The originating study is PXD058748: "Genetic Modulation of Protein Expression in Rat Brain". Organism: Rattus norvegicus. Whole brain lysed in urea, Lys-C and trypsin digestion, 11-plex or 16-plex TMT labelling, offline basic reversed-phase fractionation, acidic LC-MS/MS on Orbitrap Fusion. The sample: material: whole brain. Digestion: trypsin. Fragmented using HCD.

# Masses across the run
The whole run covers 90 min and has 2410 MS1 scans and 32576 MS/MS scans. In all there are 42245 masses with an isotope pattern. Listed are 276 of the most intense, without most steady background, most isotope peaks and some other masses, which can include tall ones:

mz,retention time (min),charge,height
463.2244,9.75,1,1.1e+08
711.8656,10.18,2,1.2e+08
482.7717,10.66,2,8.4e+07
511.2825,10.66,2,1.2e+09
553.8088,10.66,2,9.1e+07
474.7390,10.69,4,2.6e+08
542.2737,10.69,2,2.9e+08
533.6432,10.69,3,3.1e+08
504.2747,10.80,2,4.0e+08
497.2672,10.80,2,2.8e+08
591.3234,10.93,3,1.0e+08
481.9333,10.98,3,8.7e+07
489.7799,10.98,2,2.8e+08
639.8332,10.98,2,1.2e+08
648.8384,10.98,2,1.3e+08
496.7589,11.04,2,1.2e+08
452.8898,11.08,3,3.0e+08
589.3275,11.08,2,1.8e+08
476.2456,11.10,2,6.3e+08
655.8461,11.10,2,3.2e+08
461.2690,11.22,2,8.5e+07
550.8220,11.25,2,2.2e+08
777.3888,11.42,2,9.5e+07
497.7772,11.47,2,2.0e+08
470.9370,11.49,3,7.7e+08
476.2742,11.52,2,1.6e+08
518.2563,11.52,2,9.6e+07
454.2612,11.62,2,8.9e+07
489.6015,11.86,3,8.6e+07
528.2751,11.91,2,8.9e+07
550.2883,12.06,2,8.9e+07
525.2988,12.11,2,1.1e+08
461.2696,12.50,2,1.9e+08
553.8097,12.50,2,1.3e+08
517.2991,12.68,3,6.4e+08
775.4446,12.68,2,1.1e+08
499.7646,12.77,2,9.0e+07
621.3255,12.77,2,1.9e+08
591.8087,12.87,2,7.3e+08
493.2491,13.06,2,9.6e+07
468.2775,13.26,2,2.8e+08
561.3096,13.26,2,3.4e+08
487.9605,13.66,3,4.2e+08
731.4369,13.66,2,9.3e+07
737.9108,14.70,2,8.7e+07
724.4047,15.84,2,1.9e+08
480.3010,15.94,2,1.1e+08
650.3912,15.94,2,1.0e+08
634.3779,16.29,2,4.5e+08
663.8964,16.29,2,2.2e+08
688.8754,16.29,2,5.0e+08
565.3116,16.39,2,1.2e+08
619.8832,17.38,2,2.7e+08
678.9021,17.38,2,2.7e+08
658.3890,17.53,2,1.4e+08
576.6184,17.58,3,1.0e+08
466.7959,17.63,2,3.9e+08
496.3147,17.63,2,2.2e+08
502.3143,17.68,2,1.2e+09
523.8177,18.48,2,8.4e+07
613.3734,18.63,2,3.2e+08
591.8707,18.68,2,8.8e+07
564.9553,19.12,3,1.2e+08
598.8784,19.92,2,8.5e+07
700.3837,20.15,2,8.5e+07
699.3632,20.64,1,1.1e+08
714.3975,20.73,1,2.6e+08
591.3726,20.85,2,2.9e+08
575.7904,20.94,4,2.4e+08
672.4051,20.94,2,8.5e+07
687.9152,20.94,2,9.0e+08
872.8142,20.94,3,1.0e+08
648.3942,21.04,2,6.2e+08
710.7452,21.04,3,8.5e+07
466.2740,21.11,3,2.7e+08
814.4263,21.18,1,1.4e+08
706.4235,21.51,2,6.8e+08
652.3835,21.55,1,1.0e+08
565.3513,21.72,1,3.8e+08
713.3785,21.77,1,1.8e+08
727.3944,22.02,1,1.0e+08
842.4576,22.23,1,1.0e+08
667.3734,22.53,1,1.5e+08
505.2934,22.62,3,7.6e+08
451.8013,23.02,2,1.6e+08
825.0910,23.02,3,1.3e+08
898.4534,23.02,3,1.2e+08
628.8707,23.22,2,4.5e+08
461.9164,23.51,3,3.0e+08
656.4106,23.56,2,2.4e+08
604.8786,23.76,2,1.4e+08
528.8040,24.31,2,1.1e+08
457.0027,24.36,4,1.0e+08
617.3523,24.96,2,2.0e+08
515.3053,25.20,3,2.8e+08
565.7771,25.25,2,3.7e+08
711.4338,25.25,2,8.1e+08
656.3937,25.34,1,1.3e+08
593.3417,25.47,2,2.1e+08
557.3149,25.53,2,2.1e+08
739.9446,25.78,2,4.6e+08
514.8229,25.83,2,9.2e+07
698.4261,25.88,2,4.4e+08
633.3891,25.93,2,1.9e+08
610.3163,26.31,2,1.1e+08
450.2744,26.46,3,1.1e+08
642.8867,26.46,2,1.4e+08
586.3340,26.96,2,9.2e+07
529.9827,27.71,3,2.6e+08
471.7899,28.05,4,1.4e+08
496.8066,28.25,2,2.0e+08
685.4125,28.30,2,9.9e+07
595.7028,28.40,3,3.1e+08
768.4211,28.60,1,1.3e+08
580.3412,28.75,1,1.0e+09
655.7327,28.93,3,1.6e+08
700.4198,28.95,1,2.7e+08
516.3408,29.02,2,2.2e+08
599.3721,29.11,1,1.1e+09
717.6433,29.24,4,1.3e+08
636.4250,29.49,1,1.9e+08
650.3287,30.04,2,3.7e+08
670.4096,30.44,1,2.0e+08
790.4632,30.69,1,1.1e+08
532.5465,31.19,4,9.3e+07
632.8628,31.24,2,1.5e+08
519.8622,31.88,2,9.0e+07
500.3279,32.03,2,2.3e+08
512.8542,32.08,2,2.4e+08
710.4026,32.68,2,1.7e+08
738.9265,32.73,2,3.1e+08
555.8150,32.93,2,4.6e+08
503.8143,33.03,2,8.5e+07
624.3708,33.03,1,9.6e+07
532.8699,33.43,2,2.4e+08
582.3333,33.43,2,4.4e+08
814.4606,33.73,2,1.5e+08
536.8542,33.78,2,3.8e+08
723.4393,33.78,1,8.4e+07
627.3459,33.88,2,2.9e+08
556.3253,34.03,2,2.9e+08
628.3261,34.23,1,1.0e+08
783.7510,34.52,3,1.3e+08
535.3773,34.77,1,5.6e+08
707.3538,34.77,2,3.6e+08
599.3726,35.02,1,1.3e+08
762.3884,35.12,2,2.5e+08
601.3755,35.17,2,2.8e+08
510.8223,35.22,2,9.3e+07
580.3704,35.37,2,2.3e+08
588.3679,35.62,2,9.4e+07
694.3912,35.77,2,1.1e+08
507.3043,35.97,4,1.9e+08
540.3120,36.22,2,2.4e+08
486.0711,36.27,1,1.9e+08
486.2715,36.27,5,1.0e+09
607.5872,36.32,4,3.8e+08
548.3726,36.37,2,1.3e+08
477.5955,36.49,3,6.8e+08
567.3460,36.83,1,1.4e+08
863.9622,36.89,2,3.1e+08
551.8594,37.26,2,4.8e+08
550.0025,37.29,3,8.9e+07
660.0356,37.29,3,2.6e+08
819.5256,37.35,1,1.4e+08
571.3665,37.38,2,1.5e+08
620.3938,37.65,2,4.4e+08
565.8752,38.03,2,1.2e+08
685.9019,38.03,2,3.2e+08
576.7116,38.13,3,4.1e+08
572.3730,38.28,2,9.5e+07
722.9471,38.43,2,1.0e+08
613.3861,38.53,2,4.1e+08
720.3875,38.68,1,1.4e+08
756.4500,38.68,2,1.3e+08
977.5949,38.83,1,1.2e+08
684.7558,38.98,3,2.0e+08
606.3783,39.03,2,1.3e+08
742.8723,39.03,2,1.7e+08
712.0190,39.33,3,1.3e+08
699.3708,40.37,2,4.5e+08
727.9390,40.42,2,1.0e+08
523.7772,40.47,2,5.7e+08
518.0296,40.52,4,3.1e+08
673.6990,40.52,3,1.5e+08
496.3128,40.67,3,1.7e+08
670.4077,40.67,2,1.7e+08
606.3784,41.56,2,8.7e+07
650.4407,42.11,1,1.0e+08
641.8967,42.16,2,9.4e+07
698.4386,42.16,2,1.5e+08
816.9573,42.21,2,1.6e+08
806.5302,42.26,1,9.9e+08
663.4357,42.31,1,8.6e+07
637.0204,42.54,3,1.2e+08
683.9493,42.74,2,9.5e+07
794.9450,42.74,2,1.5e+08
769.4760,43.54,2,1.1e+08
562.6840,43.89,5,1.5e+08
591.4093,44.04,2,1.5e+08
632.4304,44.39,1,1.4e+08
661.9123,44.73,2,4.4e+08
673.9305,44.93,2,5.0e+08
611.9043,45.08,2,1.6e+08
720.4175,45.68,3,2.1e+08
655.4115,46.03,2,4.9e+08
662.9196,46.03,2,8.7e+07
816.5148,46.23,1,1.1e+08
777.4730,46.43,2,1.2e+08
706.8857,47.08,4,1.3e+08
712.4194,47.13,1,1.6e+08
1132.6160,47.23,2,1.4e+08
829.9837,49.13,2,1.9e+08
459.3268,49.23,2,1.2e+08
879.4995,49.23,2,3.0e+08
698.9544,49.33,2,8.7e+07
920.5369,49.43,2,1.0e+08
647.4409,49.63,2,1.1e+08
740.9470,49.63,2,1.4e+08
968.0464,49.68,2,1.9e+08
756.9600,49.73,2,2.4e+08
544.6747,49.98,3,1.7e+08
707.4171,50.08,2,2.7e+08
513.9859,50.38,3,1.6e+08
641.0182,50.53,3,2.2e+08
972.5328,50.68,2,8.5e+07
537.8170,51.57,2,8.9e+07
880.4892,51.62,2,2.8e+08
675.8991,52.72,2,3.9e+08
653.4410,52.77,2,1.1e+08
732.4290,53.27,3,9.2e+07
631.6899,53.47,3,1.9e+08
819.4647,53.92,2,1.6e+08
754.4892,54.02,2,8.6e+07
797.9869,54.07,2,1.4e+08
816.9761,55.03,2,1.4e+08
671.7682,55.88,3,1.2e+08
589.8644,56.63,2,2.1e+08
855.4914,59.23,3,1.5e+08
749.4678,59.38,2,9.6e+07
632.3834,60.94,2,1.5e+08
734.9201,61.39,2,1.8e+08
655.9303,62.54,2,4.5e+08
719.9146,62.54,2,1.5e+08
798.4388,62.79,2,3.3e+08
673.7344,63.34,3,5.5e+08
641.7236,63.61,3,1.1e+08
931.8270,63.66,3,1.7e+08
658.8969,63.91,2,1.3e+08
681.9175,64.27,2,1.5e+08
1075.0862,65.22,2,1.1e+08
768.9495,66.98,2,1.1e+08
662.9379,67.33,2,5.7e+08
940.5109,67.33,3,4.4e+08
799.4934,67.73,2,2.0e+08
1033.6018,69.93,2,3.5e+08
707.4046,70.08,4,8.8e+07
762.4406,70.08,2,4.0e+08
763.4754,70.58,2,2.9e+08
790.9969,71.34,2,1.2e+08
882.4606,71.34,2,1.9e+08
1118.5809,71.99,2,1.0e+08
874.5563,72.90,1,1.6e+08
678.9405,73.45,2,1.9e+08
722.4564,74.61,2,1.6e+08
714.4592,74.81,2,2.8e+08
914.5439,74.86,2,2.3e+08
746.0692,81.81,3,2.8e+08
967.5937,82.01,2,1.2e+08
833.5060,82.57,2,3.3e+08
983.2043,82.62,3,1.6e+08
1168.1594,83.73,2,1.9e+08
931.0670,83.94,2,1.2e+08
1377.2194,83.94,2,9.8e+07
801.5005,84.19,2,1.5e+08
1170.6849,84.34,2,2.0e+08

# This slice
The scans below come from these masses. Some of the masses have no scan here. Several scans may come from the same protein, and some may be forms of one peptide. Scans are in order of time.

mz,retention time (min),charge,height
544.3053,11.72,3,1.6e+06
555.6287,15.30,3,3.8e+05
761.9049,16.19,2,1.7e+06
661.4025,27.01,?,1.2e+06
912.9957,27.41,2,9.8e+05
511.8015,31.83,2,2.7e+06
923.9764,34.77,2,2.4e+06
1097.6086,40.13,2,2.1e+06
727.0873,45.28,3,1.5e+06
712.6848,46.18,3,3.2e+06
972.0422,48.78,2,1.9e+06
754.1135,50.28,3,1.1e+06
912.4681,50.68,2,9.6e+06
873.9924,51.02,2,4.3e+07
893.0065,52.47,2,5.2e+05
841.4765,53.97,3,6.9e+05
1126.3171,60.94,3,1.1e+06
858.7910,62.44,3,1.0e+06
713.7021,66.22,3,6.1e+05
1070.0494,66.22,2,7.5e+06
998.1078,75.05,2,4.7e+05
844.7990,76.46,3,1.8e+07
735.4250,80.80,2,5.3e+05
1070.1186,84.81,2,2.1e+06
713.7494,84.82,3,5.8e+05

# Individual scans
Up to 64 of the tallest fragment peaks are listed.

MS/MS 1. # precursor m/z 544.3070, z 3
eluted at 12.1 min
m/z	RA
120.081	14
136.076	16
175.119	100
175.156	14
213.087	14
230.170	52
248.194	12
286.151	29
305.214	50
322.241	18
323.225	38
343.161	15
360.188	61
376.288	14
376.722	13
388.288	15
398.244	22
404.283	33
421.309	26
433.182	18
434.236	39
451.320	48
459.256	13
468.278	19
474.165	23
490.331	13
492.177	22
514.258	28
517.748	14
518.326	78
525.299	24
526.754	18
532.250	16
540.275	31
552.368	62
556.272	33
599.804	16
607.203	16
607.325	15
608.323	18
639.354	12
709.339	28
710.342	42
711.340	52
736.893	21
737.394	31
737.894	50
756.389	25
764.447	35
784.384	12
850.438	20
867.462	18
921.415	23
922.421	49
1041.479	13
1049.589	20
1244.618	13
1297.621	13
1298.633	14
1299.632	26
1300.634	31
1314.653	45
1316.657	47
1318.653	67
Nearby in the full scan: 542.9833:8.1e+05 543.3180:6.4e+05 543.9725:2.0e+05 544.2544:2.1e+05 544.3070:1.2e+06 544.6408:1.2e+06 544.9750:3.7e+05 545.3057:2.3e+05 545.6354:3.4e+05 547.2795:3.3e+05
Hits:
1. [TMTpro]-YGARDPDTK[TMTpro], probability 0.99
Annotated peaks: 136.08 -> immonium Y; 305.21 -> whole tag; 376.72 -> b4^2; 434.24 -> b5^2; 451.32 -> y1; 468.28 -> b1; 525.30 -> b2; 540.28 -> b7^2; 552.37 -> y2; 764.45 -> y4; 850.44 -> b5-NH3; 867.46 -> b5

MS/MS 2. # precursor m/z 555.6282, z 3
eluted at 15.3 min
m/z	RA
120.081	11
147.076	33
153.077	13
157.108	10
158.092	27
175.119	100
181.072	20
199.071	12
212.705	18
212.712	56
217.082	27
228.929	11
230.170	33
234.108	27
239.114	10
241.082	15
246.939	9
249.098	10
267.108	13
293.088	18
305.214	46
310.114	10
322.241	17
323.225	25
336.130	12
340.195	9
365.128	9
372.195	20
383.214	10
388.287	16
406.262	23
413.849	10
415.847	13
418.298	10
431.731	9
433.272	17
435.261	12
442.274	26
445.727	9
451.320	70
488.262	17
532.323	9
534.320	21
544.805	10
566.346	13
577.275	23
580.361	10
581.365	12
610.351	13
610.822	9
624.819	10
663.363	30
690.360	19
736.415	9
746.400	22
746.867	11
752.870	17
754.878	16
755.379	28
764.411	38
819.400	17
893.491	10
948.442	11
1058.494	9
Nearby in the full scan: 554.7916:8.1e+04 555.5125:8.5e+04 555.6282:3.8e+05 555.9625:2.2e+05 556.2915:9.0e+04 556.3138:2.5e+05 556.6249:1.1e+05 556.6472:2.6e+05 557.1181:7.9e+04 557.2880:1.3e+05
Hits:
1. [TMTpro]-QRQEELC[Carbamidomethyl]LER, probability 0.99
Annotated peaks: 157.11 -> y1-H2O; 158.09 -> y1-NH3; 175.12 -> y1; 305.21 -> whole tag; 433.27 -> b1; 488.26 -> b5^2; 544.81 -> b6^2; 577.28 -> y4; 624.82 -> b7^2; 690.36 -> y5; 819.40 -> y6; 948.44 -> y7; 1058.49 -> y8-H2O

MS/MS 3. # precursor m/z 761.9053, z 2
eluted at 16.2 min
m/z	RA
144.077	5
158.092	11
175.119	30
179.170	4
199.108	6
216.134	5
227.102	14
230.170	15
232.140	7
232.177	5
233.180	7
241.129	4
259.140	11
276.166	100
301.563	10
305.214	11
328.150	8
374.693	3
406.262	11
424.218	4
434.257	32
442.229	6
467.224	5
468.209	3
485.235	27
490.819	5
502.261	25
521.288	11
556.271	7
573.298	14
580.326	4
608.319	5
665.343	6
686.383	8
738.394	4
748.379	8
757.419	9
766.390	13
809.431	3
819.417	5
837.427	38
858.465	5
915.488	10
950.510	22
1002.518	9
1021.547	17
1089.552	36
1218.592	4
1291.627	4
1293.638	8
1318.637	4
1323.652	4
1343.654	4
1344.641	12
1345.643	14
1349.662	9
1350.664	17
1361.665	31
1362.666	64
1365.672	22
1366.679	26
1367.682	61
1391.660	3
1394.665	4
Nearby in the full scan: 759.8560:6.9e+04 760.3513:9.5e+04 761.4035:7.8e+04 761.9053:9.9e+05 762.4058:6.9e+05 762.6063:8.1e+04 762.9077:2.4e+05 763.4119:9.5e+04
Hits:
1. [TMTpro]-ESSGTALAPETR, probability 0.99
Annotated peaks: 158.09 -> y1-NH3; 175.12 -> y1; 199.11 -> PE-CO internal; 227.10 -> PE internal; 259.14 -> y2-NH3; 276.17 -> y2; 305.21 -> whole tag; 328.15 -> PET internal; 406.26 -> a1; 434.26 -> b1; 485.24 -> y4-NH3; 502.26 -> y4; 521.29 -> b2; 556.27 -> y5-NH3; 573.30 -> y5; 580.33 -> a3; 608.32 -> b3; 665.34 -> b4; 686.38 -> y6; 738.39 -> a5; 748.38 -> b5-H2O; 757.42 -> y7; 766.39 -> b5; 809.43 -> a6; 819.42 -> b6-H2O; 837.43 -> b6; 858.47 -> y8; 915.49 -> y9; 950.51 -> b7; 1002.52 -> y10; 1021.55 -> b8; 1089.55 -> y11

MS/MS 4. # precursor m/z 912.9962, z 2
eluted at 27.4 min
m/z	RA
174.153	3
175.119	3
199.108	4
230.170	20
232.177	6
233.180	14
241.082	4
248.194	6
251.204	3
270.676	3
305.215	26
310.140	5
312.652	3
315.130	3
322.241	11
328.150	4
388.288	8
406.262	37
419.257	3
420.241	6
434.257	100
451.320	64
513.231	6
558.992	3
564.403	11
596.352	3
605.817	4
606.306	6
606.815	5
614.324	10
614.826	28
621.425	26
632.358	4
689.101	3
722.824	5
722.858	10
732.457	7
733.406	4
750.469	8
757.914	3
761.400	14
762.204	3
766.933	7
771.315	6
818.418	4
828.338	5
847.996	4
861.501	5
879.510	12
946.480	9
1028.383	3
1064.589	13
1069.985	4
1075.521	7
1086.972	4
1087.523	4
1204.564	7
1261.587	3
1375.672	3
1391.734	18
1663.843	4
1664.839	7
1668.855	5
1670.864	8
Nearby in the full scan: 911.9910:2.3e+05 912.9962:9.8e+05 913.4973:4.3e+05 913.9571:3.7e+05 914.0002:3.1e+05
Hits:
1. [TMTpro]-EPTEGQEEGLK[TMTpro], probability 0.99
Annotated peaks: 199.11 -> PT internal; 305.22 -> whole tag; 310.14 -> PTE-H2O internal; 315.13 -> EGQ internal; 328.15 -> PTE internal; 406.26 -> a1; 434.26 -> b1; 451.32 -> y1; 513.23 -> PTEGQ internal; 564.40 -> y2; 621.43 -> y3; 632.36 -> b3; 732.46 -> y4-H2O; 733.41 -> a4; 750.47 -> y4; 761.40 -> b4; 818.42 -> b5; 861.50 -> y5-H2O; 879.51 -> y5; 946.48 -> b6; 1064.59 -> y7; 1075.52 -> b7; 1204.56 -> b8; 1261.59 -> b9; 1391.73 -> y10

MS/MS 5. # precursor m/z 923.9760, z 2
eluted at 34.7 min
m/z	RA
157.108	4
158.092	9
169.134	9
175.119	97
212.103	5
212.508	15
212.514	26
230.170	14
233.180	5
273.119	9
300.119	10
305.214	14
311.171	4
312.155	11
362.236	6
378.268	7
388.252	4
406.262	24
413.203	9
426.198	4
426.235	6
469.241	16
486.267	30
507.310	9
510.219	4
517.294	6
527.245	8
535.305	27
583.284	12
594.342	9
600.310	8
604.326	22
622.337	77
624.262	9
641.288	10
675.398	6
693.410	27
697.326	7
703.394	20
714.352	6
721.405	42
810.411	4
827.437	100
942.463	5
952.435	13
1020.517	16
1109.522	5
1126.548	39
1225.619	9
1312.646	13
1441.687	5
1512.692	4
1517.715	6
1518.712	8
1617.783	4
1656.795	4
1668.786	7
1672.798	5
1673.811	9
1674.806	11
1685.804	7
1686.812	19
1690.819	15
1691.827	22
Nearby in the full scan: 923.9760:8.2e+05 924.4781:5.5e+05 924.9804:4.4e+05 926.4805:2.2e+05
Hits:
1. [TMTpro]-TESVPSDINNPVDR, probability 0.99
Annotated peaks: 157.11 -> y1-H2O; 158.09 -> y1-NH3; 175.12 -> y1; 212.10 -> NP internal; 273.12 -> y2-NH3; 300.12 -> PSD internal; 305.21 -> whole tag; 311.17 -> NPV internal; 312.16 -> PVD internal; 378.27 -> a1; 406.26 -> b1; 413.20 -> ESVP internal; 426.20 -> NPVD internal; 469.24 -> y4-NH3; 486.27 -> y4; 507.31 -> a2; 517.29 -> b2-H2O; 527.25 -> PSDIN internal; 535.31 -> b2; 583.28 -> y5-NH3; 594.34 -> a3; 600.31 -> y5; 604.33 -> b3-H2O; 622.34 -> b3; 641.29 -> PSDINN internal; 693.41 -> a4; 697.33 -> y6-NH3; 703.39 -> b4-H2O; 714.35 -> y6; 721.41 -> b4; 810.41 -> y7-NH3; 827.44 -> y7; 942.46 -> y8; 1020.52 -> b7; 1109.52 -> y10-NH3; 1126.55 -> y10; 1225.62 -> y11; 1312.65 -> y12; 1441.69 -> y13

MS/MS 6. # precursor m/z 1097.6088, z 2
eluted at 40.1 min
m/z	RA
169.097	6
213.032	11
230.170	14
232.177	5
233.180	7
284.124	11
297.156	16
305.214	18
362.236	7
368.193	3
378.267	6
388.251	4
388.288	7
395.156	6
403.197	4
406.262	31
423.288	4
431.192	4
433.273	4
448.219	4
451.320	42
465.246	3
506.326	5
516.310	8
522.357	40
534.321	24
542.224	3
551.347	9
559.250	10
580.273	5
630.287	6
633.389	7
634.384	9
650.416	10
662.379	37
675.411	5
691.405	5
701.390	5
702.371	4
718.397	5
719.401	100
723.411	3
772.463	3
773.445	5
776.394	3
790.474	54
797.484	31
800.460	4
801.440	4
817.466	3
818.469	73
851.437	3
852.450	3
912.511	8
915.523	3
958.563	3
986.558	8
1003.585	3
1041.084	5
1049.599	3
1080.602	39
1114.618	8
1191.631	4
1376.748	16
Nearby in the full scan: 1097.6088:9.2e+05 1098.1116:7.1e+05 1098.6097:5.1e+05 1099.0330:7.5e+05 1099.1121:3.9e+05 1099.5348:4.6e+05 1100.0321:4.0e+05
Hits:
1. [TMTpro]-TQQGVPAQPADFQAK[TMTpro], probability 0.99
Annotated peaks: 169.10 -> PA internal; 284.12 -> PAD internal; 297.16 -> PAQ internal; 305.21 -> whole tag; 368.19 -> AQPA internal; 378.27 -> a1; 406.26 -> b1; 431.19 -> PADF internal; 451.32 -> y1; 465.25 -> PAQPA internal; 506.33 -> a2; 516.31 -> b2-H2O; 522.36 -> y2; 534.32 -> b2; 559.25 -> PADFQ internal; 580.27 -> PAQPAD internal; 630.29 -> PADFQA internal; 633.39 -> y3-NH3; 634.38 -> a3; 650.42 -> y3; 662.38 -> b3; 691.41 -> a4; 701.39 -> b4-H2O; 702.37 -> b4-NH3; 719.40 -> b4; 790.47 -> a5; 797.48 -> y4; 800.46 -> b5-H2O; 801.44 -> b5-NH3; 818.47 -> b5; 912.51 -> y5; 915.52 -> b6; 958.56 -> a7; 986.56 -> b7; 1080.60 -> y7; 1114.62 -> b8; 1191.63 -> y8-NH3; 1376.75 -> y10

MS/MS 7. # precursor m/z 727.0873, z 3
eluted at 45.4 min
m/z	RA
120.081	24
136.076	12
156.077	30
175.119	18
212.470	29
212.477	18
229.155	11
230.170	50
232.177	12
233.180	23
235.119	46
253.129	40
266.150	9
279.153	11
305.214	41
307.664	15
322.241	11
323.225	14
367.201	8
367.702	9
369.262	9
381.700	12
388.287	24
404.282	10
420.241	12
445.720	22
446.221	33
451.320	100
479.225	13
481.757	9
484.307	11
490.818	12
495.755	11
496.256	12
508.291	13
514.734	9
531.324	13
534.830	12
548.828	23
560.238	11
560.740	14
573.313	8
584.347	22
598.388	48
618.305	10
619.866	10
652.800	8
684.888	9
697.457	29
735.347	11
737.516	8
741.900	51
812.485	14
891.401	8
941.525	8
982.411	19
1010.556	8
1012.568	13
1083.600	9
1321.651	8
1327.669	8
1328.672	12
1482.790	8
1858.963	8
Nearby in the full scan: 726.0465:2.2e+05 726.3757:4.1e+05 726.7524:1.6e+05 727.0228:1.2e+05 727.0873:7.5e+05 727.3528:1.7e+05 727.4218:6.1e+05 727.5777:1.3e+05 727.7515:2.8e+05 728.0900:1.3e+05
Hits:
1. [TMTpro]-K[TMTpro]TEEAAEDVFK[TMTpro], probability 0.99
Annotated peaks: 120.08 -> immonium F; 305.21 -> whole tag; 369.26 -> b1^2; 451.32 -> y1; 484.31 -> b3^2; 548.83 -> b4^2; 584.35 -> b5^2; 598.39 -> y2; 619.87 -> b6^2; 697.46 -> y3; 737.52 -> b1; 741.90 -> b8^2; 812.49 -> y4; 941.53 -> y5; 1012.57 -> y6; 1083.60 -> y7; 1482.79 -> b8

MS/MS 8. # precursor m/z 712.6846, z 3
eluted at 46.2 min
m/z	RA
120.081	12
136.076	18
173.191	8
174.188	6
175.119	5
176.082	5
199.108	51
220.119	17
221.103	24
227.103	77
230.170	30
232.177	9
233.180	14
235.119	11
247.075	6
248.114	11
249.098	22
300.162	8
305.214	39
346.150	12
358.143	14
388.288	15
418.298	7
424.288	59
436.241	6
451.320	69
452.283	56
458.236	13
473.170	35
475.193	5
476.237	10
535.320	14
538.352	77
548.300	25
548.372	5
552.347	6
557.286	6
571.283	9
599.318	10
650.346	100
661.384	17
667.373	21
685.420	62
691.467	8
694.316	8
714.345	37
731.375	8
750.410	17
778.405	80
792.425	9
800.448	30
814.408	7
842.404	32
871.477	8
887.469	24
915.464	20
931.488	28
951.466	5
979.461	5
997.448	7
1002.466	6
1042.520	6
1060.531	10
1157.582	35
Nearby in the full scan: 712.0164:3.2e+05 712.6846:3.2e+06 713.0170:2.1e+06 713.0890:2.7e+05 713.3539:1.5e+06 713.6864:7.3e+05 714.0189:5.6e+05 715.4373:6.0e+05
Hits:
1. [TMTpro]-FM[Oxidation]DQHPEMDFSK[TMTpro], probability 0.99
Annotated peaks: 120.08 -> immonium F; 305.21 -> whole tag; 358.14 -> PEM internal; 424.29 -> a1; 451.32 -> y1; 452.28 -> b1; 473.17 -> PEMD internal; 535.32 -> b2-CH4SO; 538.35 -> y2; 599.32 -> b2; 650.35 -> b3-CH4SO; 685.42 -> y3; 714.35 -> b3; 778.41 -> b4-CH4SO; 800.45 -> y4; 814.41 -> a4; 842.40 -> b4; 915.46 -> b5-CH4SO; 931.49 -> y5; 951.47 -> a5; 979.46 -> b5; 1042.52 -> y6-H2O; 1060.53 -> y6; 1157.58 -> y7

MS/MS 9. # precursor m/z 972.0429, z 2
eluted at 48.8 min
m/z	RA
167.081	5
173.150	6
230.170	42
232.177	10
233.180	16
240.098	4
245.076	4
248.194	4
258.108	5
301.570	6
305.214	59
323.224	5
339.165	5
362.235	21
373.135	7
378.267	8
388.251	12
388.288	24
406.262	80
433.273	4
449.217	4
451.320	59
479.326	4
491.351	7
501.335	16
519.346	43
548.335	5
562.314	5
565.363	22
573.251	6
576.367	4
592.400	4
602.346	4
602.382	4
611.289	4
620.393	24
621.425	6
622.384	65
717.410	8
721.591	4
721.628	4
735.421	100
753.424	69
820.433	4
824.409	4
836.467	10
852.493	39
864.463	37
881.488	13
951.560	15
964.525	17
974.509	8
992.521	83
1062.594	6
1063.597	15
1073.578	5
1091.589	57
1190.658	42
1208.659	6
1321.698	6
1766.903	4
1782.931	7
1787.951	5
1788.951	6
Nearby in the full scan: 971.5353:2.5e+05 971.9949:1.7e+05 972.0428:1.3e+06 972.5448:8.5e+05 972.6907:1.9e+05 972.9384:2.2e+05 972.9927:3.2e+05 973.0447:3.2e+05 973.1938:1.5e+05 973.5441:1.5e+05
Hits:
1. [TMTpro]-TLTDEQVVMGNK[TMTpro], probability 0.99
Annotated peaks: 240.10 -> EQ-H2O internal; 245.08 -> DE internal; 258.11 -> EQ internal; 305.21 -> whole tag; 373.14 -> DEQ internal; 378.27 -> a1; 406.26 -> b1; 451.32 -> y1; 491.35 -> a2; 501.34 -> b2-H2O; 519.35 -> b2; 548.34 -> y2-NH3; 565.36 -> y2; 592.40 -> a3; 602.38 -> b3-H2O; 620.39 -> b3; 622.38 -> y3; 717.41 -> b4-H2O; 735.42 -> b4; 753.42 -> y4; 836.47 -> a5; 852.49 -> y5; 864.46 -> b5; 951.56 -> y6; 964.53 -> a6; 974.51 -> b6-H2O; 992.52 -> b6; 1062.59 -> y7-NH3; 1063.60 -> a7; 1073.58 -> b7-H2O; 1091.59 -> b7; 1190.66 -> b8; 1208.66 -> y8; 1321.70 -> b9

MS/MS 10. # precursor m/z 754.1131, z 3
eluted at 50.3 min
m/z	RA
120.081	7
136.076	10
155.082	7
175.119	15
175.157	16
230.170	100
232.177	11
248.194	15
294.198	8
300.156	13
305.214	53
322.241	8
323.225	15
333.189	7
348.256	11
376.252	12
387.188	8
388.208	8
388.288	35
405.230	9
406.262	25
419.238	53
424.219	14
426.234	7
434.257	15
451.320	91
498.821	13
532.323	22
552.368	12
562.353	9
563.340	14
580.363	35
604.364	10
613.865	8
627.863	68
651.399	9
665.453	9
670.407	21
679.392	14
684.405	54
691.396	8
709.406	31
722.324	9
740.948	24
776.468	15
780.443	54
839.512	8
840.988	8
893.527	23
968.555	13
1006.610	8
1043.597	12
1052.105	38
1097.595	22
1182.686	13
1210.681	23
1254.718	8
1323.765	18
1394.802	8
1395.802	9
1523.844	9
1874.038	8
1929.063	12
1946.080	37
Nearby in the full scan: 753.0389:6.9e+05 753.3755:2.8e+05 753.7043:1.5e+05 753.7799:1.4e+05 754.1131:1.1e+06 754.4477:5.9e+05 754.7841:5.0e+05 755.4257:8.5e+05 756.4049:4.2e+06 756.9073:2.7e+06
Hits:
1. [TMTpro]-TSK[TMTpro]AEELLAEEK[TMTpro], probability 0.99
Annotated peaks: 305.21 -> whole tag; 406.26 -> b1; 451.32 -> y1; 498.82 -> b4^2; 562.35 -> y2-H2O; 563.34 -> b5^2; 580.36 -> y2; 627.86 -> b6^2; 684.41 -> b7^2; 691.40 -> y3-H2O; 709.41 -> y3; 740.95 -> b8^2; 776.47 -> b9^2; 780.44 -> y4; 840.99 -> b10^2; 893.53 -> y5; 1006.61 -> y6; 1254.72 -> b6

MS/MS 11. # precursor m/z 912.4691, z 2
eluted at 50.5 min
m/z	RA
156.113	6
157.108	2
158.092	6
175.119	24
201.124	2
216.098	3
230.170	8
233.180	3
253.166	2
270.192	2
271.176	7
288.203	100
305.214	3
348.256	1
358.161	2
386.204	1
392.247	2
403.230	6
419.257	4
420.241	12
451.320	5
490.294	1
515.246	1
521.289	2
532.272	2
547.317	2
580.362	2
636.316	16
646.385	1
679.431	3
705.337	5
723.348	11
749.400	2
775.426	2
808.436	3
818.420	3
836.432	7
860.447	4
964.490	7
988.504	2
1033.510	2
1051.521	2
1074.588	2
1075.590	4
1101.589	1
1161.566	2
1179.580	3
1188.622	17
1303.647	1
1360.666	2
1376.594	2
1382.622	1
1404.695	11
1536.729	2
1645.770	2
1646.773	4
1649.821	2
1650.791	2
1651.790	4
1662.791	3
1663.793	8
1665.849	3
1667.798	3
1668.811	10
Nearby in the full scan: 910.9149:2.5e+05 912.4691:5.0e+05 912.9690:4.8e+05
Hits:
1. [TMTpro]-DTDSLQSQIEDIR, probability 0.99
Annotated peaks: 157.11 -> y1-H2O; 158.09 -> y1-NH3; 175.12 -> y1; 201.12 -> SL internal; 216.10 -> QS internal; 270.19 -> y2-H2O; 271.18 -> y2-NH3; 288.20 -> y2; 305.21 -> whole tag; 358.16 -> IED internal; 386.20 -> y3-NH3; 392.25 -> a1; 403.23 -> y3; 420.24 -> b1; 515.25 -> y4-NH3; 521.29 -> b2; 532.27 -> y4; 636.32 -> b3; 705.34 -> b4-H2O; 723.35 -> b4; 808.44 -> a5; 818.42 -> b5-H2O; 836.43 -> b5; 860.45 -> y7; 964.49 -> b6; 988.50 -> y8; 1033.51 -> b7-H2O; 1051.52 -> b7; 1101.59 -> y9; 1161.57 -> b8-H2O; 1179.58 -> b8; 1188.62 -> y10; 1303.65 -> y11; 1404.70 -> y12; 1536.73 -> b11; 1649.82 -> b12

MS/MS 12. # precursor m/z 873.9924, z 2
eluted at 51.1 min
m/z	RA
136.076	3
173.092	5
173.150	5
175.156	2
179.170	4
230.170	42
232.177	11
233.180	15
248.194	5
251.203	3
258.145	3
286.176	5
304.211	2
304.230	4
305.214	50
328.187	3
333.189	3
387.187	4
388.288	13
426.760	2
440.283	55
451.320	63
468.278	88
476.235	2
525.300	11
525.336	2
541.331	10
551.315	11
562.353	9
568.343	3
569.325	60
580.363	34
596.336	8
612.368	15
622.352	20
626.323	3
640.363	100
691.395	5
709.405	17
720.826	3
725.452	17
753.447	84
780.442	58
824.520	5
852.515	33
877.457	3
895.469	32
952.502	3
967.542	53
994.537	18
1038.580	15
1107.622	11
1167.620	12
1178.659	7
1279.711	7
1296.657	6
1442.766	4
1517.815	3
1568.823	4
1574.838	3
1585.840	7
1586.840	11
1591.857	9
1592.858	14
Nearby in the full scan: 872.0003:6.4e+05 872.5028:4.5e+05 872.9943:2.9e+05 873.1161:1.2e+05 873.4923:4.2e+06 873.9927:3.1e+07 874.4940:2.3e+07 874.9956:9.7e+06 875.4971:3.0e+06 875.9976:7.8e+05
Hits:
1. [TMTpro]-YTALVDAEEK[TMTpro], probability 0.99
Annotated peaks: 136.08 -> immonium Y; 173.09 -> TA internal; 286.18 -> TAL internal; 305.21 -> whole tag; 328.19 -> LVD internal; 440.28 -> a1; 451.32 -> y1; 468.28 -> b1; 541.33 -> a2; 551.32 -> b2-H2O; 562.35 -> y2-H2O; 569.33 -> b2; 580.36 -> y2; 612.37 -> a3; 622.35 -> b3-H2O; 640.36 -> b3; 691.40 -> y3-H2O; 709.41 -> y3; 725.45 -> a4; 753.45 -> b4; 780.44 -> y4; 824.52 -> a5; 852.52 -> b5; 877.46 -> y5-H2O; 895.47 -> y5; 967.54 -> b6; 994.54 -> y6; 1038.58 -> b7; 1107.62 -> y7; 1167.62 -> b8; 1178.66 -> y8; 1279.71 -> y9; 1296.66 -> b9

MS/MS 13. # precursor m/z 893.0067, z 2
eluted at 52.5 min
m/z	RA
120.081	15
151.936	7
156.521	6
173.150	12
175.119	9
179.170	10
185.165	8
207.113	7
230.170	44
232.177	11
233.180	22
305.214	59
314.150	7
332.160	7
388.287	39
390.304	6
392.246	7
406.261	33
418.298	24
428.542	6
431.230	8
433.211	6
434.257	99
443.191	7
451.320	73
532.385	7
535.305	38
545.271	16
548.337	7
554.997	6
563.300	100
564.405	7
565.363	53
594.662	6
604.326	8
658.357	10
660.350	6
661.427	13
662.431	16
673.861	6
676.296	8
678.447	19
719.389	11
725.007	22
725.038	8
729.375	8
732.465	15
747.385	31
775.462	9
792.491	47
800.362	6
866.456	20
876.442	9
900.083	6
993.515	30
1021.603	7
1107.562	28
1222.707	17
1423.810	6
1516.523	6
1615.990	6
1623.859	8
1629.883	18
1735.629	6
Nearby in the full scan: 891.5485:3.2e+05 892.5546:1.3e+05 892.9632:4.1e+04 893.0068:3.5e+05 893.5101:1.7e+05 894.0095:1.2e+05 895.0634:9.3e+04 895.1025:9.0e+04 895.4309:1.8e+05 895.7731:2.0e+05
Hits:
1. [TMTpro]-EEPSFVNINK[TMTpro], probability 0.99
Annotated peaks: 120.08 -> immonium F; 305.21 -> whole tag; 314.15 -> PSF-H2O internal; 332.16 -> PSF internal; 406.26 -> a1; 431.23 -> PSFV internal; 434.26 -> b1; 451.32 -> y1; 535.31 -> a2; 545.27 -> PSFVN internal; 548.34 -> y2-NH3; 563.30 -> b2; 565.36 -> y2; 658.36 -> PSFVNI internal; 660.35 -> b3; 661.43 -> y3-NH3; 678.45 -> y3; 719.39 -> a4; 729.38 -> b4-H2O; 747.39 -> b4; 775.46 -> y4-NH3; 792.49 -> y4; 876.44 -> b5-H2O; 993.52 -> b6; 1021.60 -> y6-NH3; 1107.56 -> b7; 1222.71 -> y8

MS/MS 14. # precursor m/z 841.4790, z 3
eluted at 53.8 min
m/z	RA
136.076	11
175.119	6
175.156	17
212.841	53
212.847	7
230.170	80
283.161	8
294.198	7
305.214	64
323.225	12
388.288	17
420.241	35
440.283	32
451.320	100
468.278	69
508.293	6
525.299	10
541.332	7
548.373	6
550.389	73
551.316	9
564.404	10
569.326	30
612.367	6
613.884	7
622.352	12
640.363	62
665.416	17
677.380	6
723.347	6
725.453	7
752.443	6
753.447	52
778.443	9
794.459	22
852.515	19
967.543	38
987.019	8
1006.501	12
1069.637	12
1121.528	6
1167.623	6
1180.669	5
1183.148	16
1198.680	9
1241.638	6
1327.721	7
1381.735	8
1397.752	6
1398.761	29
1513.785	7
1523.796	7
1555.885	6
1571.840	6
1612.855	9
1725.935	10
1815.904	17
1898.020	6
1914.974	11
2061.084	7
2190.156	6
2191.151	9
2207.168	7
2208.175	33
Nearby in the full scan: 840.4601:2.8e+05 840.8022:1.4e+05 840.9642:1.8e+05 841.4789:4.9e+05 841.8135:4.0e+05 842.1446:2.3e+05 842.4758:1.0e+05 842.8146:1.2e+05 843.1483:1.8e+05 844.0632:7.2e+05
Compared with scan 12, the neutral mass is about 775.44 Da heavier. Shared peaks include scan 12's b1, b2, b3, b4, b5, b6, b8 and y1. Shifted by that mass: that scan's y4 to 1555.89 (y8 here).
Hits:
1. [TMTpro]-YTALVDAEEK[TMTpro]EDVK[TMTpro], probability 0.99
Annotated peaks: 136.08 -> immonium Y; 305.21 -> whole tag; 440.28 -> a1; 451.32 -> y1; 468.28 -> b1; 541.33 -> a2; 550.39 -> y2; 551.32 -> b2-H2O; 569.33 -> b2; 612.37 -> a3; 613.88 -> y5^2; 622.35 -> b3-H2O; 640.36 -> b3; 665.42 -> y3; 677.38 -> K[TMTpro]ED internal; 725.45 -> a4; 753.45 -> b4; 778.44 -> y8^2; 794.46 -> y4; 852.52 -> b5; 967.54 -> b6; 987.02 -> b12^2; 1167.62 -> b8; 1555.89 -> y8

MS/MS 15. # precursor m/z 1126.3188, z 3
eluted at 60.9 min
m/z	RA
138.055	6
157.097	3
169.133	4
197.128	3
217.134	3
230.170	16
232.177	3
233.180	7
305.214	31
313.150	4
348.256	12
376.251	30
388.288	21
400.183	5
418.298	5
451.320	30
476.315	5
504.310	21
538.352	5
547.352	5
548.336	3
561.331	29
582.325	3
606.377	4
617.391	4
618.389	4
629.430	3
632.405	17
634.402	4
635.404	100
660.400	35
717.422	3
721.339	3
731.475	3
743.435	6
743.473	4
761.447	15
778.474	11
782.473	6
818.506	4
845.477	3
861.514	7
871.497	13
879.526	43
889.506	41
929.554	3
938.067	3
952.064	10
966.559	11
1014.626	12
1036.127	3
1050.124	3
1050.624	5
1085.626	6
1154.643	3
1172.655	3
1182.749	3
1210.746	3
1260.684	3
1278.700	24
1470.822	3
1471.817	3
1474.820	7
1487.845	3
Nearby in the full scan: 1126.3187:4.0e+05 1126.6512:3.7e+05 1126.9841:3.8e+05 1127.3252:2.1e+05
Hits:
1. [TMTpro]-AQGVTQPVSLANK[TMTpro]PVPSQSPFPSK[TMTpro], probability 0.99
Annotated peaks: 157.10 -> GV internal; 169.13 -> PV-CO internal; 197.13 -> PV internal; 305.21 -> whole tag; 313.15 -> PSQ internal; 348.26 -> a1; 376.25 -> b1; 400.18 -> PSQS internal; 451.32 -> y1; 476.32 -> a2; 504.31 -> b2; 538.35 -> y2; 547.35 -> NK[TMTpro] internal; 561.33 -> b3; 582.33 -> y8-H2O^2; 617.39 -> y3-H2O; 618.39 -> ANK[TMTpro] internal; 629.43 -> K[TMTpro]PV internal; 632.41 -> a4; 635.40 -> y3; 660.40 -> b4; 731.48 -> LANK[TMTpro] internal; 743.44 -> b5-H2O; 743.47 -> NK[TMTpro]PV internal; 761.45 -> b5; 782.47 -> y4; 861.51 -> y5-H2O; 871.50 -> b6-H2O; 879.53 -> y5; 889.51 -> b6; 952.06 -> b13^2; 966.56 -> y6; 1050.12 -> b15^2; 1050.62 -> b15^2 iso1; 1085.63 -> b8; 1154.64 -> b9-H2O; 1172.66 -> b9; 1260.68 -> y9-H2O; 1278.70 -> y9; 1470.82 -> b12; 1471.82 -> b12 iso1; 1474.82 -> y11

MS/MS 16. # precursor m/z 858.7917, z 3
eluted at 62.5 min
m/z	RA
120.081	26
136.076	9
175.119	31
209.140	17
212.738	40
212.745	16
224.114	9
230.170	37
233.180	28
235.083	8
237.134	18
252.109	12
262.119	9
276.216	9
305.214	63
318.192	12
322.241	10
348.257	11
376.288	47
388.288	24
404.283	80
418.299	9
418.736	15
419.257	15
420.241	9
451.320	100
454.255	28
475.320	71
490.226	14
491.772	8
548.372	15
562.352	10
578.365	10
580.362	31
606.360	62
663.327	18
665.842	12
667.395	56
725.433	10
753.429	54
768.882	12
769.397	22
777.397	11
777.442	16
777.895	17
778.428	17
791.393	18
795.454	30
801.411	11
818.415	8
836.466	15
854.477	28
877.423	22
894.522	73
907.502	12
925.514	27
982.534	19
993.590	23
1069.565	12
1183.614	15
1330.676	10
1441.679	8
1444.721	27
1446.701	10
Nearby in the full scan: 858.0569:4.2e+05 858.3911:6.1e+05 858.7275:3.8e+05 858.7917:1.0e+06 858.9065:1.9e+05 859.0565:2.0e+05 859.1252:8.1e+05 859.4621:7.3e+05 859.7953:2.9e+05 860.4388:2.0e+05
Hits:
1. [TMTpro]-VAMFTAGSNFNHVVQSEK[TMTpro], probability 0.99
Annotated peaks: 120.08 -> immonium F; 209.14 -> HV-CO internal; 224.11 -> NH-CO internal; 237.13 -> HV internal; 252.11 -> NH internal; 262.12 -> NF internal; 305.21 -> whole tag; 376.29 -> a1; 404.28 -> b1; 451.32 -> y1; 475.32 -> b2; 562.35 -> y2-H2O; 578.37 -> a3; 580.36 -> y2; 606.36 -> b3; 667.40 -> y3; 725.43 -> a4; 753.43 -> b4; 777.44 -> y4-H2O; 778.43 -> y4-NH3; 791.39 -> b12^2; 795.45 -> y4; 836.47 -> b5-H2O; 854.48 -> b5; 894.52 -> y5; 907.50 -> b6-H2O; 925.51 -> b6; 982.53 -> b7; 993.59 -> y6; 1069.57 -> b8; 1183.61 -> b9; 1330.68 -> b10; 1444.72 -> b11

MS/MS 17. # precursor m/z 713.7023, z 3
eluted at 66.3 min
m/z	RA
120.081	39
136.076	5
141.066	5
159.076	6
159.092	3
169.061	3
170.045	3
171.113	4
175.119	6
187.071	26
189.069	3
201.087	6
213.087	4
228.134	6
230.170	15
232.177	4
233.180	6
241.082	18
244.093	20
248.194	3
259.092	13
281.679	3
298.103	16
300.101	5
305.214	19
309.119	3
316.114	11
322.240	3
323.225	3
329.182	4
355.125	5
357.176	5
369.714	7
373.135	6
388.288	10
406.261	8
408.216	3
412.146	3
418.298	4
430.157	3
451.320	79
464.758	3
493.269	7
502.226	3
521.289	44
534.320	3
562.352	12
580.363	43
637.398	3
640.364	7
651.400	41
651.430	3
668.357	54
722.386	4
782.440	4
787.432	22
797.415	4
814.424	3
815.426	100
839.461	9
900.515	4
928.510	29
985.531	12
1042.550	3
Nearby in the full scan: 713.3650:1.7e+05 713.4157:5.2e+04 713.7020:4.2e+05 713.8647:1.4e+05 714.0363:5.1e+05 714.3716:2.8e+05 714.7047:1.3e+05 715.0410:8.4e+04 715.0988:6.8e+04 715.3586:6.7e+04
Hits:
1. [TMTpro]-TDFFIGGEEGMAEK[TMTpro], probability 0.99
Annotated peaks: 120.08 -> immonium F; 159.08 -> GE-CO internal; 169.06 -> GE-H2O internal; 171.11 -> IG internal; 187.07 -> GE internal; 189.07 -> GM internal; 201.09 -> AE internal; 228.13 -> IGG internal; 241.08 -> EE-H2O internal; 244.09 -> GGE internal; 259.09 -> EE internal; 281.68 -> y2-H2O^2; 298.10 -> GEE-H2O internal; 305.21 -> whole tag; 316.11 -> GEE internal; 357.18 -> IGGE internal; 373.14 -> GGEE internal; 406.26 -> b1; 451.32 -> y1; 521.29 -> b2; 562.35 -> y2-H2O; 580.36 -> y2; 640.36 -> a3; 651.40 -> y3; 668.36 -> b3; 782.44 -> y4; 787.43 -> a4; 797.42 -> b4-H2O; 815.43 -> b4; 839.46 -> y5; 900.52 -> a5; 928.51 -> b5; 985.53 -> b6; 1042.55 -> b7

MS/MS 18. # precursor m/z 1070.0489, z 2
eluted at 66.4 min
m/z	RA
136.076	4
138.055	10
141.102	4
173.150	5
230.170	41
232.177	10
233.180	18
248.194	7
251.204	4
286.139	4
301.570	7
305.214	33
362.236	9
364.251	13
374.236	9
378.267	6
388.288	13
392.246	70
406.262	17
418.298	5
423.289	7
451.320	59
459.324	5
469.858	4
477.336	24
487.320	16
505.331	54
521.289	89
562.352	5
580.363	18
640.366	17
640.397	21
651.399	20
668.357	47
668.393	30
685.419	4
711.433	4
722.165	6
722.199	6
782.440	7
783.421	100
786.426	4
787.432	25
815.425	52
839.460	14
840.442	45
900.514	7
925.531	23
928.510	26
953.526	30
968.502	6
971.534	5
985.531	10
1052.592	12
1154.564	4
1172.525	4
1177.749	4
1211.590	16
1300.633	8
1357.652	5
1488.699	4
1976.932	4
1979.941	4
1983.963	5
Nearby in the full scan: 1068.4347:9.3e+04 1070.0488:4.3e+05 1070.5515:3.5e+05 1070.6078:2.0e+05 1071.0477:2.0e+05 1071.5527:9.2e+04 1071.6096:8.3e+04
The same neutral mass as scan 17, at another charge and at about the same time. Recurring here: that scan's b4, b5, b6, y1, y2, y3, y4 and y5.
Hits:
1. [TMTpro]-TDFFIGGEEGMAEK[TMTpro], probability 0.99
Annotated peaks: 305.21 -> whole tag; 378.27 -> a1; 406.26 -> b1; 451.32 -> y1; 521.29 -> b2; 562.35 -> y2-H2O; 580.36 -> y2; 640.37 -> a3; 651.40 -> y3; 668.36 -> b3; 782.44 -> y4; 787.43 -> a4; 815.43 -> b4; 839.46 -> y5; 900.51 -> a5; 928.51 -> b5; 968.50 -> y6; 985.53 -> b6; 1154.56 -> y8; 1211.59 -> y9; 1300.63 -> b9; 1357.65 -> b10; 1488.70 -> b11

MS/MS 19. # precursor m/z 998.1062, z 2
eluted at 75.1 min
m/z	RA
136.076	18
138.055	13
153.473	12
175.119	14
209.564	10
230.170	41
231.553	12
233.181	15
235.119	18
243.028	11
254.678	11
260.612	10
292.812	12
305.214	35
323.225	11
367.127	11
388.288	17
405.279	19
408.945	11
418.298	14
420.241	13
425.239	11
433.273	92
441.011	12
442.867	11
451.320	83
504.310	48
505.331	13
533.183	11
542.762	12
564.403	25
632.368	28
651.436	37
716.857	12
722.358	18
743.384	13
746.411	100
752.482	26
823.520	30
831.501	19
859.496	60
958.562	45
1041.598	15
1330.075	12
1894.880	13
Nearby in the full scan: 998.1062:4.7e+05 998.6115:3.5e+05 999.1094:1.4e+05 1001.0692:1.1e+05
Hits:
1. [TMTpro]-QAQNIVTLATSIK[TMTpro], probability 0.99
Annotated peaks: 305.21 -> whole tag; 405.28 -> a1; 433.27 -> b1; 451.32 -> y1; 504.31 -> b2; 564.40 -> y2; 632.37 -> b3; 651.44 -> y3; 746.41 -> b4; 752.48 -> y4; 823.52 -> y5; 831.50 -> a5; 859.50 -> b5; 958.56 -> b6; 1041.60 -> b7-H2O

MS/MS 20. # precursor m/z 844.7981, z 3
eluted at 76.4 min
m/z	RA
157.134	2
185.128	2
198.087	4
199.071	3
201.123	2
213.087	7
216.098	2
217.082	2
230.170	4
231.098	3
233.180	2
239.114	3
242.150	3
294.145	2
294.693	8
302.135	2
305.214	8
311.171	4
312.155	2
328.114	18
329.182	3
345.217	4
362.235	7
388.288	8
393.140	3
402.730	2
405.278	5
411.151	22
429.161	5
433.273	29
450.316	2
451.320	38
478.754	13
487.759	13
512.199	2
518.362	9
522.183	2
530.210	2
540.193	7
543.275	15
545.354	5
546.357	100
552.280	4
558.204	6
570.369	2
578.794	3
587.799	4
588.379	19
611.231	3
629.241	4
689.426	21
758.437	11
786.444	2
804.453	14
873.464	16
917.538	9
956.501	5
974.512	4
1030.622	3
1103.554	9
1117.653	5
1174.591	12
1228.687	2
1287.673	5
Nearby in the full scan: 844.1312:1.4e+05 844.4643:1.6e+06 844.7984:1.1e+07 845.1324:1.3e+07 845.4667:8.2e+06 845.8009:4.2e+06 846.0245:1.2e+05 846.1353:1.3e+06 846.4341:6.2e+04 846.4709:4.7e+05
Hits:
1. [TMTpro]-GALPDDTEALQSLIDTHK[TMTpro], probability 0.99
Annotated peaks: 157.13 -> AL-CO internal; 185.13 -> AL internal; 198.09 -> QS-H2O internal; 199.07 -> DT-H2O internal; 201.12 -> SL internal; 213.09 -> PD internal; 216.10 -> QS internal; 217.08 -> DT internal; 231.10 -> TE internal; 239.11 -> TH internal; 242.15 -> LQ internal; 294.69 -> y2^2; 302.14 -> TEA internal; 305.21 -> whole tag; 311.17 -> LQS-H2O internal; 328.11 -> PDD internal; 329.18 -> LQS internal; 345.22 -> y3^2; 362.24 -> b1; 402.73 -> y4^2; 405.28 -> a2; 429.16 -> PDDT internal; 433.27 -> b2; 451.32 -> y1; 518.36 -> a3; 546.36 -> b3; 558.20 -> PDDTE internal; 570.37 -> y2-H2O; 588.38 -> y2; 629.24 -> PDDTEA internal; 689.43 -> y3; 758.44 -> b5; 786.44 -> y4-H2O; 804.45 -> y4; 873.46 -> b6; 917.54 -> y5; 956.50 -> b7-H2O; 974.51 -> b7; 1030.62 -> y6; 1103.55 -> b8; 1117.65 -> y7; 1174.59 -> b9; 1228.69 -> y8-NH3; 1287.67 -> b10

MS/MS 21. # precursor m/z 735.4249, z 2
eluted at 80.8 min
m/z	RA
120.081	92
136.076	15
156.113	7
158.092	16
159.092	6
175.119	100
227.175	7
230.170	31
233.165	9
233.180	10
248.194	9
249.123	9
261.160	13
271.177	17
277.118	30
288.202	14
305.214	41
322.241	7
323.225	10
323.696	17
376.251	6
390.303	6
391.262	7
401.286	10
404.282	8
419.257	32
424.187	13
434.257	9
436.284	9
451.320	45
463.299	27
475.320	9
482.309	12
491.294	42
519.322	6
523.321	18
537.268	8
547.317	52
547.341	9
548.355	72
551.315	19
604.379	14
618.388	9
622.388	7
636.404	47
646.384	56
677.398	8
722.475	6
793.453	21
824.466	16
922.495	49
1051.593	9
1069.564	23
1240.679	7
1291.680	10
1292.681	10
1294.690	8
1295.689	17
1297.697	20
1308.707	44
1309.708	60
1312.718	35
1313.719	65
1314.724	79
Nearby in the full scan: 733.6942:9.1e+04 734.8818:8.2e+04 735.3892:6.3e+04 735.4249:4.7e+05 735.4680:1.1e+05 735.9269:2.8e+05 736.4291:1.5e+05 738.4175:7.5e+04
Hits:
1. [TMTpro]-NQVFEFLIR, probability 0.99
Annotated peaks: 120.08 -> immonium F; 158.09 -> y1-NH3; 175.12 -> y1; 227.18 -> LI internal; 233.17 -> FL-CO internal; 249.12 -> FE-CO internal; 261.16 -> FL internal; 271.18 -> y2-NH3; 277.12 -> FE internal; 288.20 -> y2; 305.21 -> whole tag; 391.26 -> a1; 401.29 -> y3; 419.26 -> b1; 424.19 -> FEF internal; 519.32 -> a2; 537.27 -> FEFL internal; 547.32 -> b2; 548.36 -> y4; 618.39 -> a3; 646.38 -> b3; 677.40 -> y5; 793.45 -> b4; 824.47 -> y6; 922.50 -> b5; 1051.59 -> y8; 1069.56 -> b6

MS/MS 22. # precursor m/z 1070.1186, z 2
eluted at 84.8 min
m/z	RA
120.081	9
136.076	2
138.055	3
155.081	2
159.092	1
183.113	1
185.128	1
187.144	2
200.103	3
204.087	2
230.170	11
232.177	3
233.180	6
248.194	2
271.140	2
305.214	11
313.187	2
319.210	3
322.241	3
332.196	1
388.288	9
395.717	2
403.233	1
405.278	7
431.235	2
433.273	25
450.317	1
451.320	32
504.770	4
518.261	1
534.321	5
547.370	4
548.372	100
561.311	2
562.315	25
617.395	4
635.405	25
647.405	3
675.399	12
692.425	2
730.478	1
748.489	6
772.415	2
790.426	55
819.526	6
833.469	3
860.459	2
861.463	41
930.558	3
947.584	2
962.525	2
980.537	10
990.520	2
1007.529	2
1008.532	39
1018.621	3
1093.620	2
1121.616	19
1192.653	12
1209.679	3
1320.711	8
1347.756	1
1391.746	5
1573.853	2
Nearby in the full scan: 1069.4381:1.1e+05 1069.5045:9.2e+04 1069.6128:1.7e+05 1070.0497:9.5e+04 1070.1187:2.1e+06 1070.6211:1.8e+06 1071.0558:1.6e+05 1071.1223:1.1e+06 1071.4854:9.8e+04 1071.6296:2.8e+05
Hits:
1. [TMTpro]-QELDAFLAQALSPK[TMTpro], probability 0.99
Annotated peaks: 120.08 -> immonium F; 185.13 -> LA internal; 200.10 -> AQ internal; 271.14 -> AQA internal; 305.21 -> whole tag; 313.19 -> LAQ internal; 332.20 -> AFL internal; 403.23 -> AFLA internal; 405.28 -> a1; 433.27 -> b1; 451.32 -> y1; 534.32 -> a2; 548.37 -> y2; 562.32 -> b2; 617.40 -> y3-H2O; 635.41 -> y3; 647.41 -> a3; 675.40 -> b3; 730.48 -> y4-H2O; 748.49 -> y4; 772.42 -> b4-H2O; 790.43 -> b4; 819.53 -> y5; 833.47 -> a5; 861.46 -> b5; 930.56 -> y6-NH3; 947.58 -> y6; 980.54 -> a6; 990.52 -> b6-H2O; 1008.53 -> b6; 1018.62 -> y7; 1093.62 -> a7; 1121.62 -> b7; 1192.65 -> b8; 1320.71 -> b9; 1391.75 -> b10; 1573.85 -> b12-H2O

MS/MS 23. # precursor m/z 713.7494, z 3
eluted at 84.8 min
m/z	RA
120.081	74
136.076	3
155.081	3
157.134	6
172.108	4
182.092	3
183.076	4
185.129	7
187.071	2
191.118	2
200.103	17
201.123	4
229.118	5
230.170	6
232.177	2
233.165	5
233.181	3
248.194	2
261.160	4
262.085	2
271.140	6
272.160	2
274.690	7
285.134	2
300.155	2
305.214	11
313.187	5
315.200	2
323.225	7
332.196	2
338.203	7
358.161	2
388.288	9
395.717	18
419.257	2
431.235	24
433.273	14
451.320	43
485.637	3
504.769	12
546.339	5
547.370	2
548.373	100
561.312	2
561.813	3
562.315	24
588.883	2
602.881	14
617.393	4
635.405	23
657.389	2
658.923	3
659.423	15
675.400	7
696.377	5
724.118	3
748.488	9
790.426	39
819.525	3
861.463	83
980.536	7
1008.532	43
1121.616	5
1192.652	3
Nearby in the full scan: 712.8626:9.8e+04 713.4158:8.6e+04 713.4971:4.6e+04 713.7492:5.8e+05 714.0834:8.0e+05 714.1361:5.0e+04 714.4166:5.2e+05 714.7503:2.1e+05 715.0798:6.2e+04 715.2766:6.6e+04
Same neutral mass as scan 22, in a different charge state and at about the same time. Shared peaks include that scan's b6, b7, b8, y1, y2, y3, y4 and y5.
Hits:
1. [TMTpro]-QELDAFLAQALSPK[TMTpro], probability 0.99
Annotated peaks: 120.08 -> immonium F; 157.13 -> LA-CO internal; 172.11 -> AQ-CO internal; 185.13 -> LA internal; 187.07 -> DA internal; 200.10 -> AQ internal; 201.12 -> LS internal; 229.12 -> LD internal; 233.17 -> FL-CO internal; 261.16 -> FL internal; 271.14 -> AQA internal; 272.16 -> ALS internal; 274.69 -> y2^2; 300.16 -> LDA internal; 305.21 -> whole tag; 313.19 -> LAQ internal; 332.20 -> AFL internal; 358.16 -> ELD internal; 433.27 -> b1; 451.32 -> y1; 548.37 -> y2; 562.32 -> b2; 617.39 -> y3-H2O; 635.41 -> y3; 657.39 -> b3-H2O; 675.40 -> b3; 748.49 -> y4; 790.43 -> b4; 819.53 -> y5; 861.46 -> b5; 980.54 -> a6; 1008.53 -> b6; 1121.62 -> b7; 1192.65 -> b8

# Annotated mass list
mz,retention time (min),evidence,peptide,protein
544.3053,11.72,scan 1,[TMTpro]-YGARDPDTK[TMTpro],Gria1
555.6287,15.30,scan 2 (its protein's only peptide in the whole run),[TMTpro]-QRQEELC[Carbamidomethyl]LER,Rbp4 (rests on one peptide)
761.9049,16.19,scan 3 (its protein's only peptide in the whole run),[TMTpro]-ESSGTALAPETR,Wwp2 (rests on one peptide)
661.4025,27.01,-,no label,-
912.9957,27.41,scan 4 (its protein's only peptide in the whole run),[TMTpro]-EPTEGQEEGLK[TMTpro],Smarcc2 (rests on one peptide)
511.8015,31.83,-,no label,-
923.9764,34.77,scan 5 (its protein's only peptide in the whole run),[TMTpro]-TESVPSDINNPVDR,Ksr1 (rests on one peptide)
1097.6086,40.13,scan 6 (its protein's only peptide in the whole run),[TMTpro]-TQQGVPAQPADFQAK[TMTpro],Ptprf (rests on one peptide)
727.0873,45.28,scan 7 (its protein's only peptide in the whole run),[TMTpro]-K[TMTpro]TEEAAEDVFK[TMTpro],Tyrosine-protein kinase (Q2PYT3) (rests on one peptide)
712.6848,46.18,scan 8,[TMTpro]-FM[Oxidation]DQHPEMDFSK[TMTpro],Nudc
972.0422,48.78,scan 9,[TMTpro]-TLTDEQVVMGNK[TMTpro],Vps8
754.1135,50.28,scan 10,[TMTpro]-TSK[TMTpro]AEELLAEEK[TMTpro],Dnm1l
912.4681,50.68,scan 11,[TMTpro]-DTDSLQSQIEDIR,Macf1
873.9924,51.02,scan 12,[TMTpro]-YTALVDAEEK[TMTpro],Atp5pd
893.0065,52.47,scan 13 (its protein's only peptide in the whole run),[TMTpro]-EEPSFVNINK[TMTpro],Epb41l4b (rests on one peptide)
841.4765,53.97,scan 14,[TMTpro]-YTALVDAEEK[TMTpro]EDVK[TMTpro],Atp5pd
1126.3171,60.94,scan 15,[TMTpro]-AQGVTQPVSLANK[TMTpro]PVPSQSPFPSK[TMTpro],Ylpm1
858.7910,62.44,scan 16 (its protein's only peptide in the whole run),[TMTpro]-VAMFTAGSNFNHVVQSEK[TMTpro],Icmt (rests on one peptide)
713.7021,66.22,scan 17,[TMTpro]-TDFFIGGEEGMAEK[TMTpro],Nudc
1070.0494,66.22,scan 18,[TMTpro]-TDFFIGGEEGMAEK[TMTpro],Nudc
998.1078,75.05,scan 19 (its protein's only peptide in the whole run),[TMTpro]-QAQNIVTLATSIK[TMTpro],Clybl (rests on one peptide)
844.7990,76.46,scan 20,[TMTpro]-GALPDDTEALQSLIDTHK[TMTpro],Macf1
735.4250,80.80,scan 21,[TMTpro]-NQVFEFLIR,Vps8
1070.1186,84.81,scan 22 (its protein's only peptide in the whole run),[TMTpro]-QELDAFLAQALSPK[TMTpro],Fam120a (rests on one peptide)
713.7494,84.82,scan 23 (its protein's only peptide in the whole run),[TMTpro]-QELDAFLAQALSPK[TMTpro],Fam120a (rests on one peptide)

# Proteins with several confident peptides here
- Scans 8, 17 and 18: 2 peptides of Nuclear migration protein nudC (Nudc, Q63525). These scans cover residues 40-53 and 317-328 of its 332 residues.
- Scans 9 and 21: 2 peptides of VPS8 subunit of CORVET complex (Vps8, A0A8I5XWN5). These scans cover residues 711-722 and 751-759 of its 1431 residues.
- Scans 11 and 20: 2 peptides of Microtubule-actin cross-linking factor 1 (Macf1, D3ZHV2). These scans cover residues 3089-3101 and 4838-4855 of its 5430 residues.
- Scans 12 and 14: 2 peptides of ATP synthase peripheral stalk subunit d, mitochondrial (Atp5pd, P31399). These scans cover residues 86-99 of its 161 residues.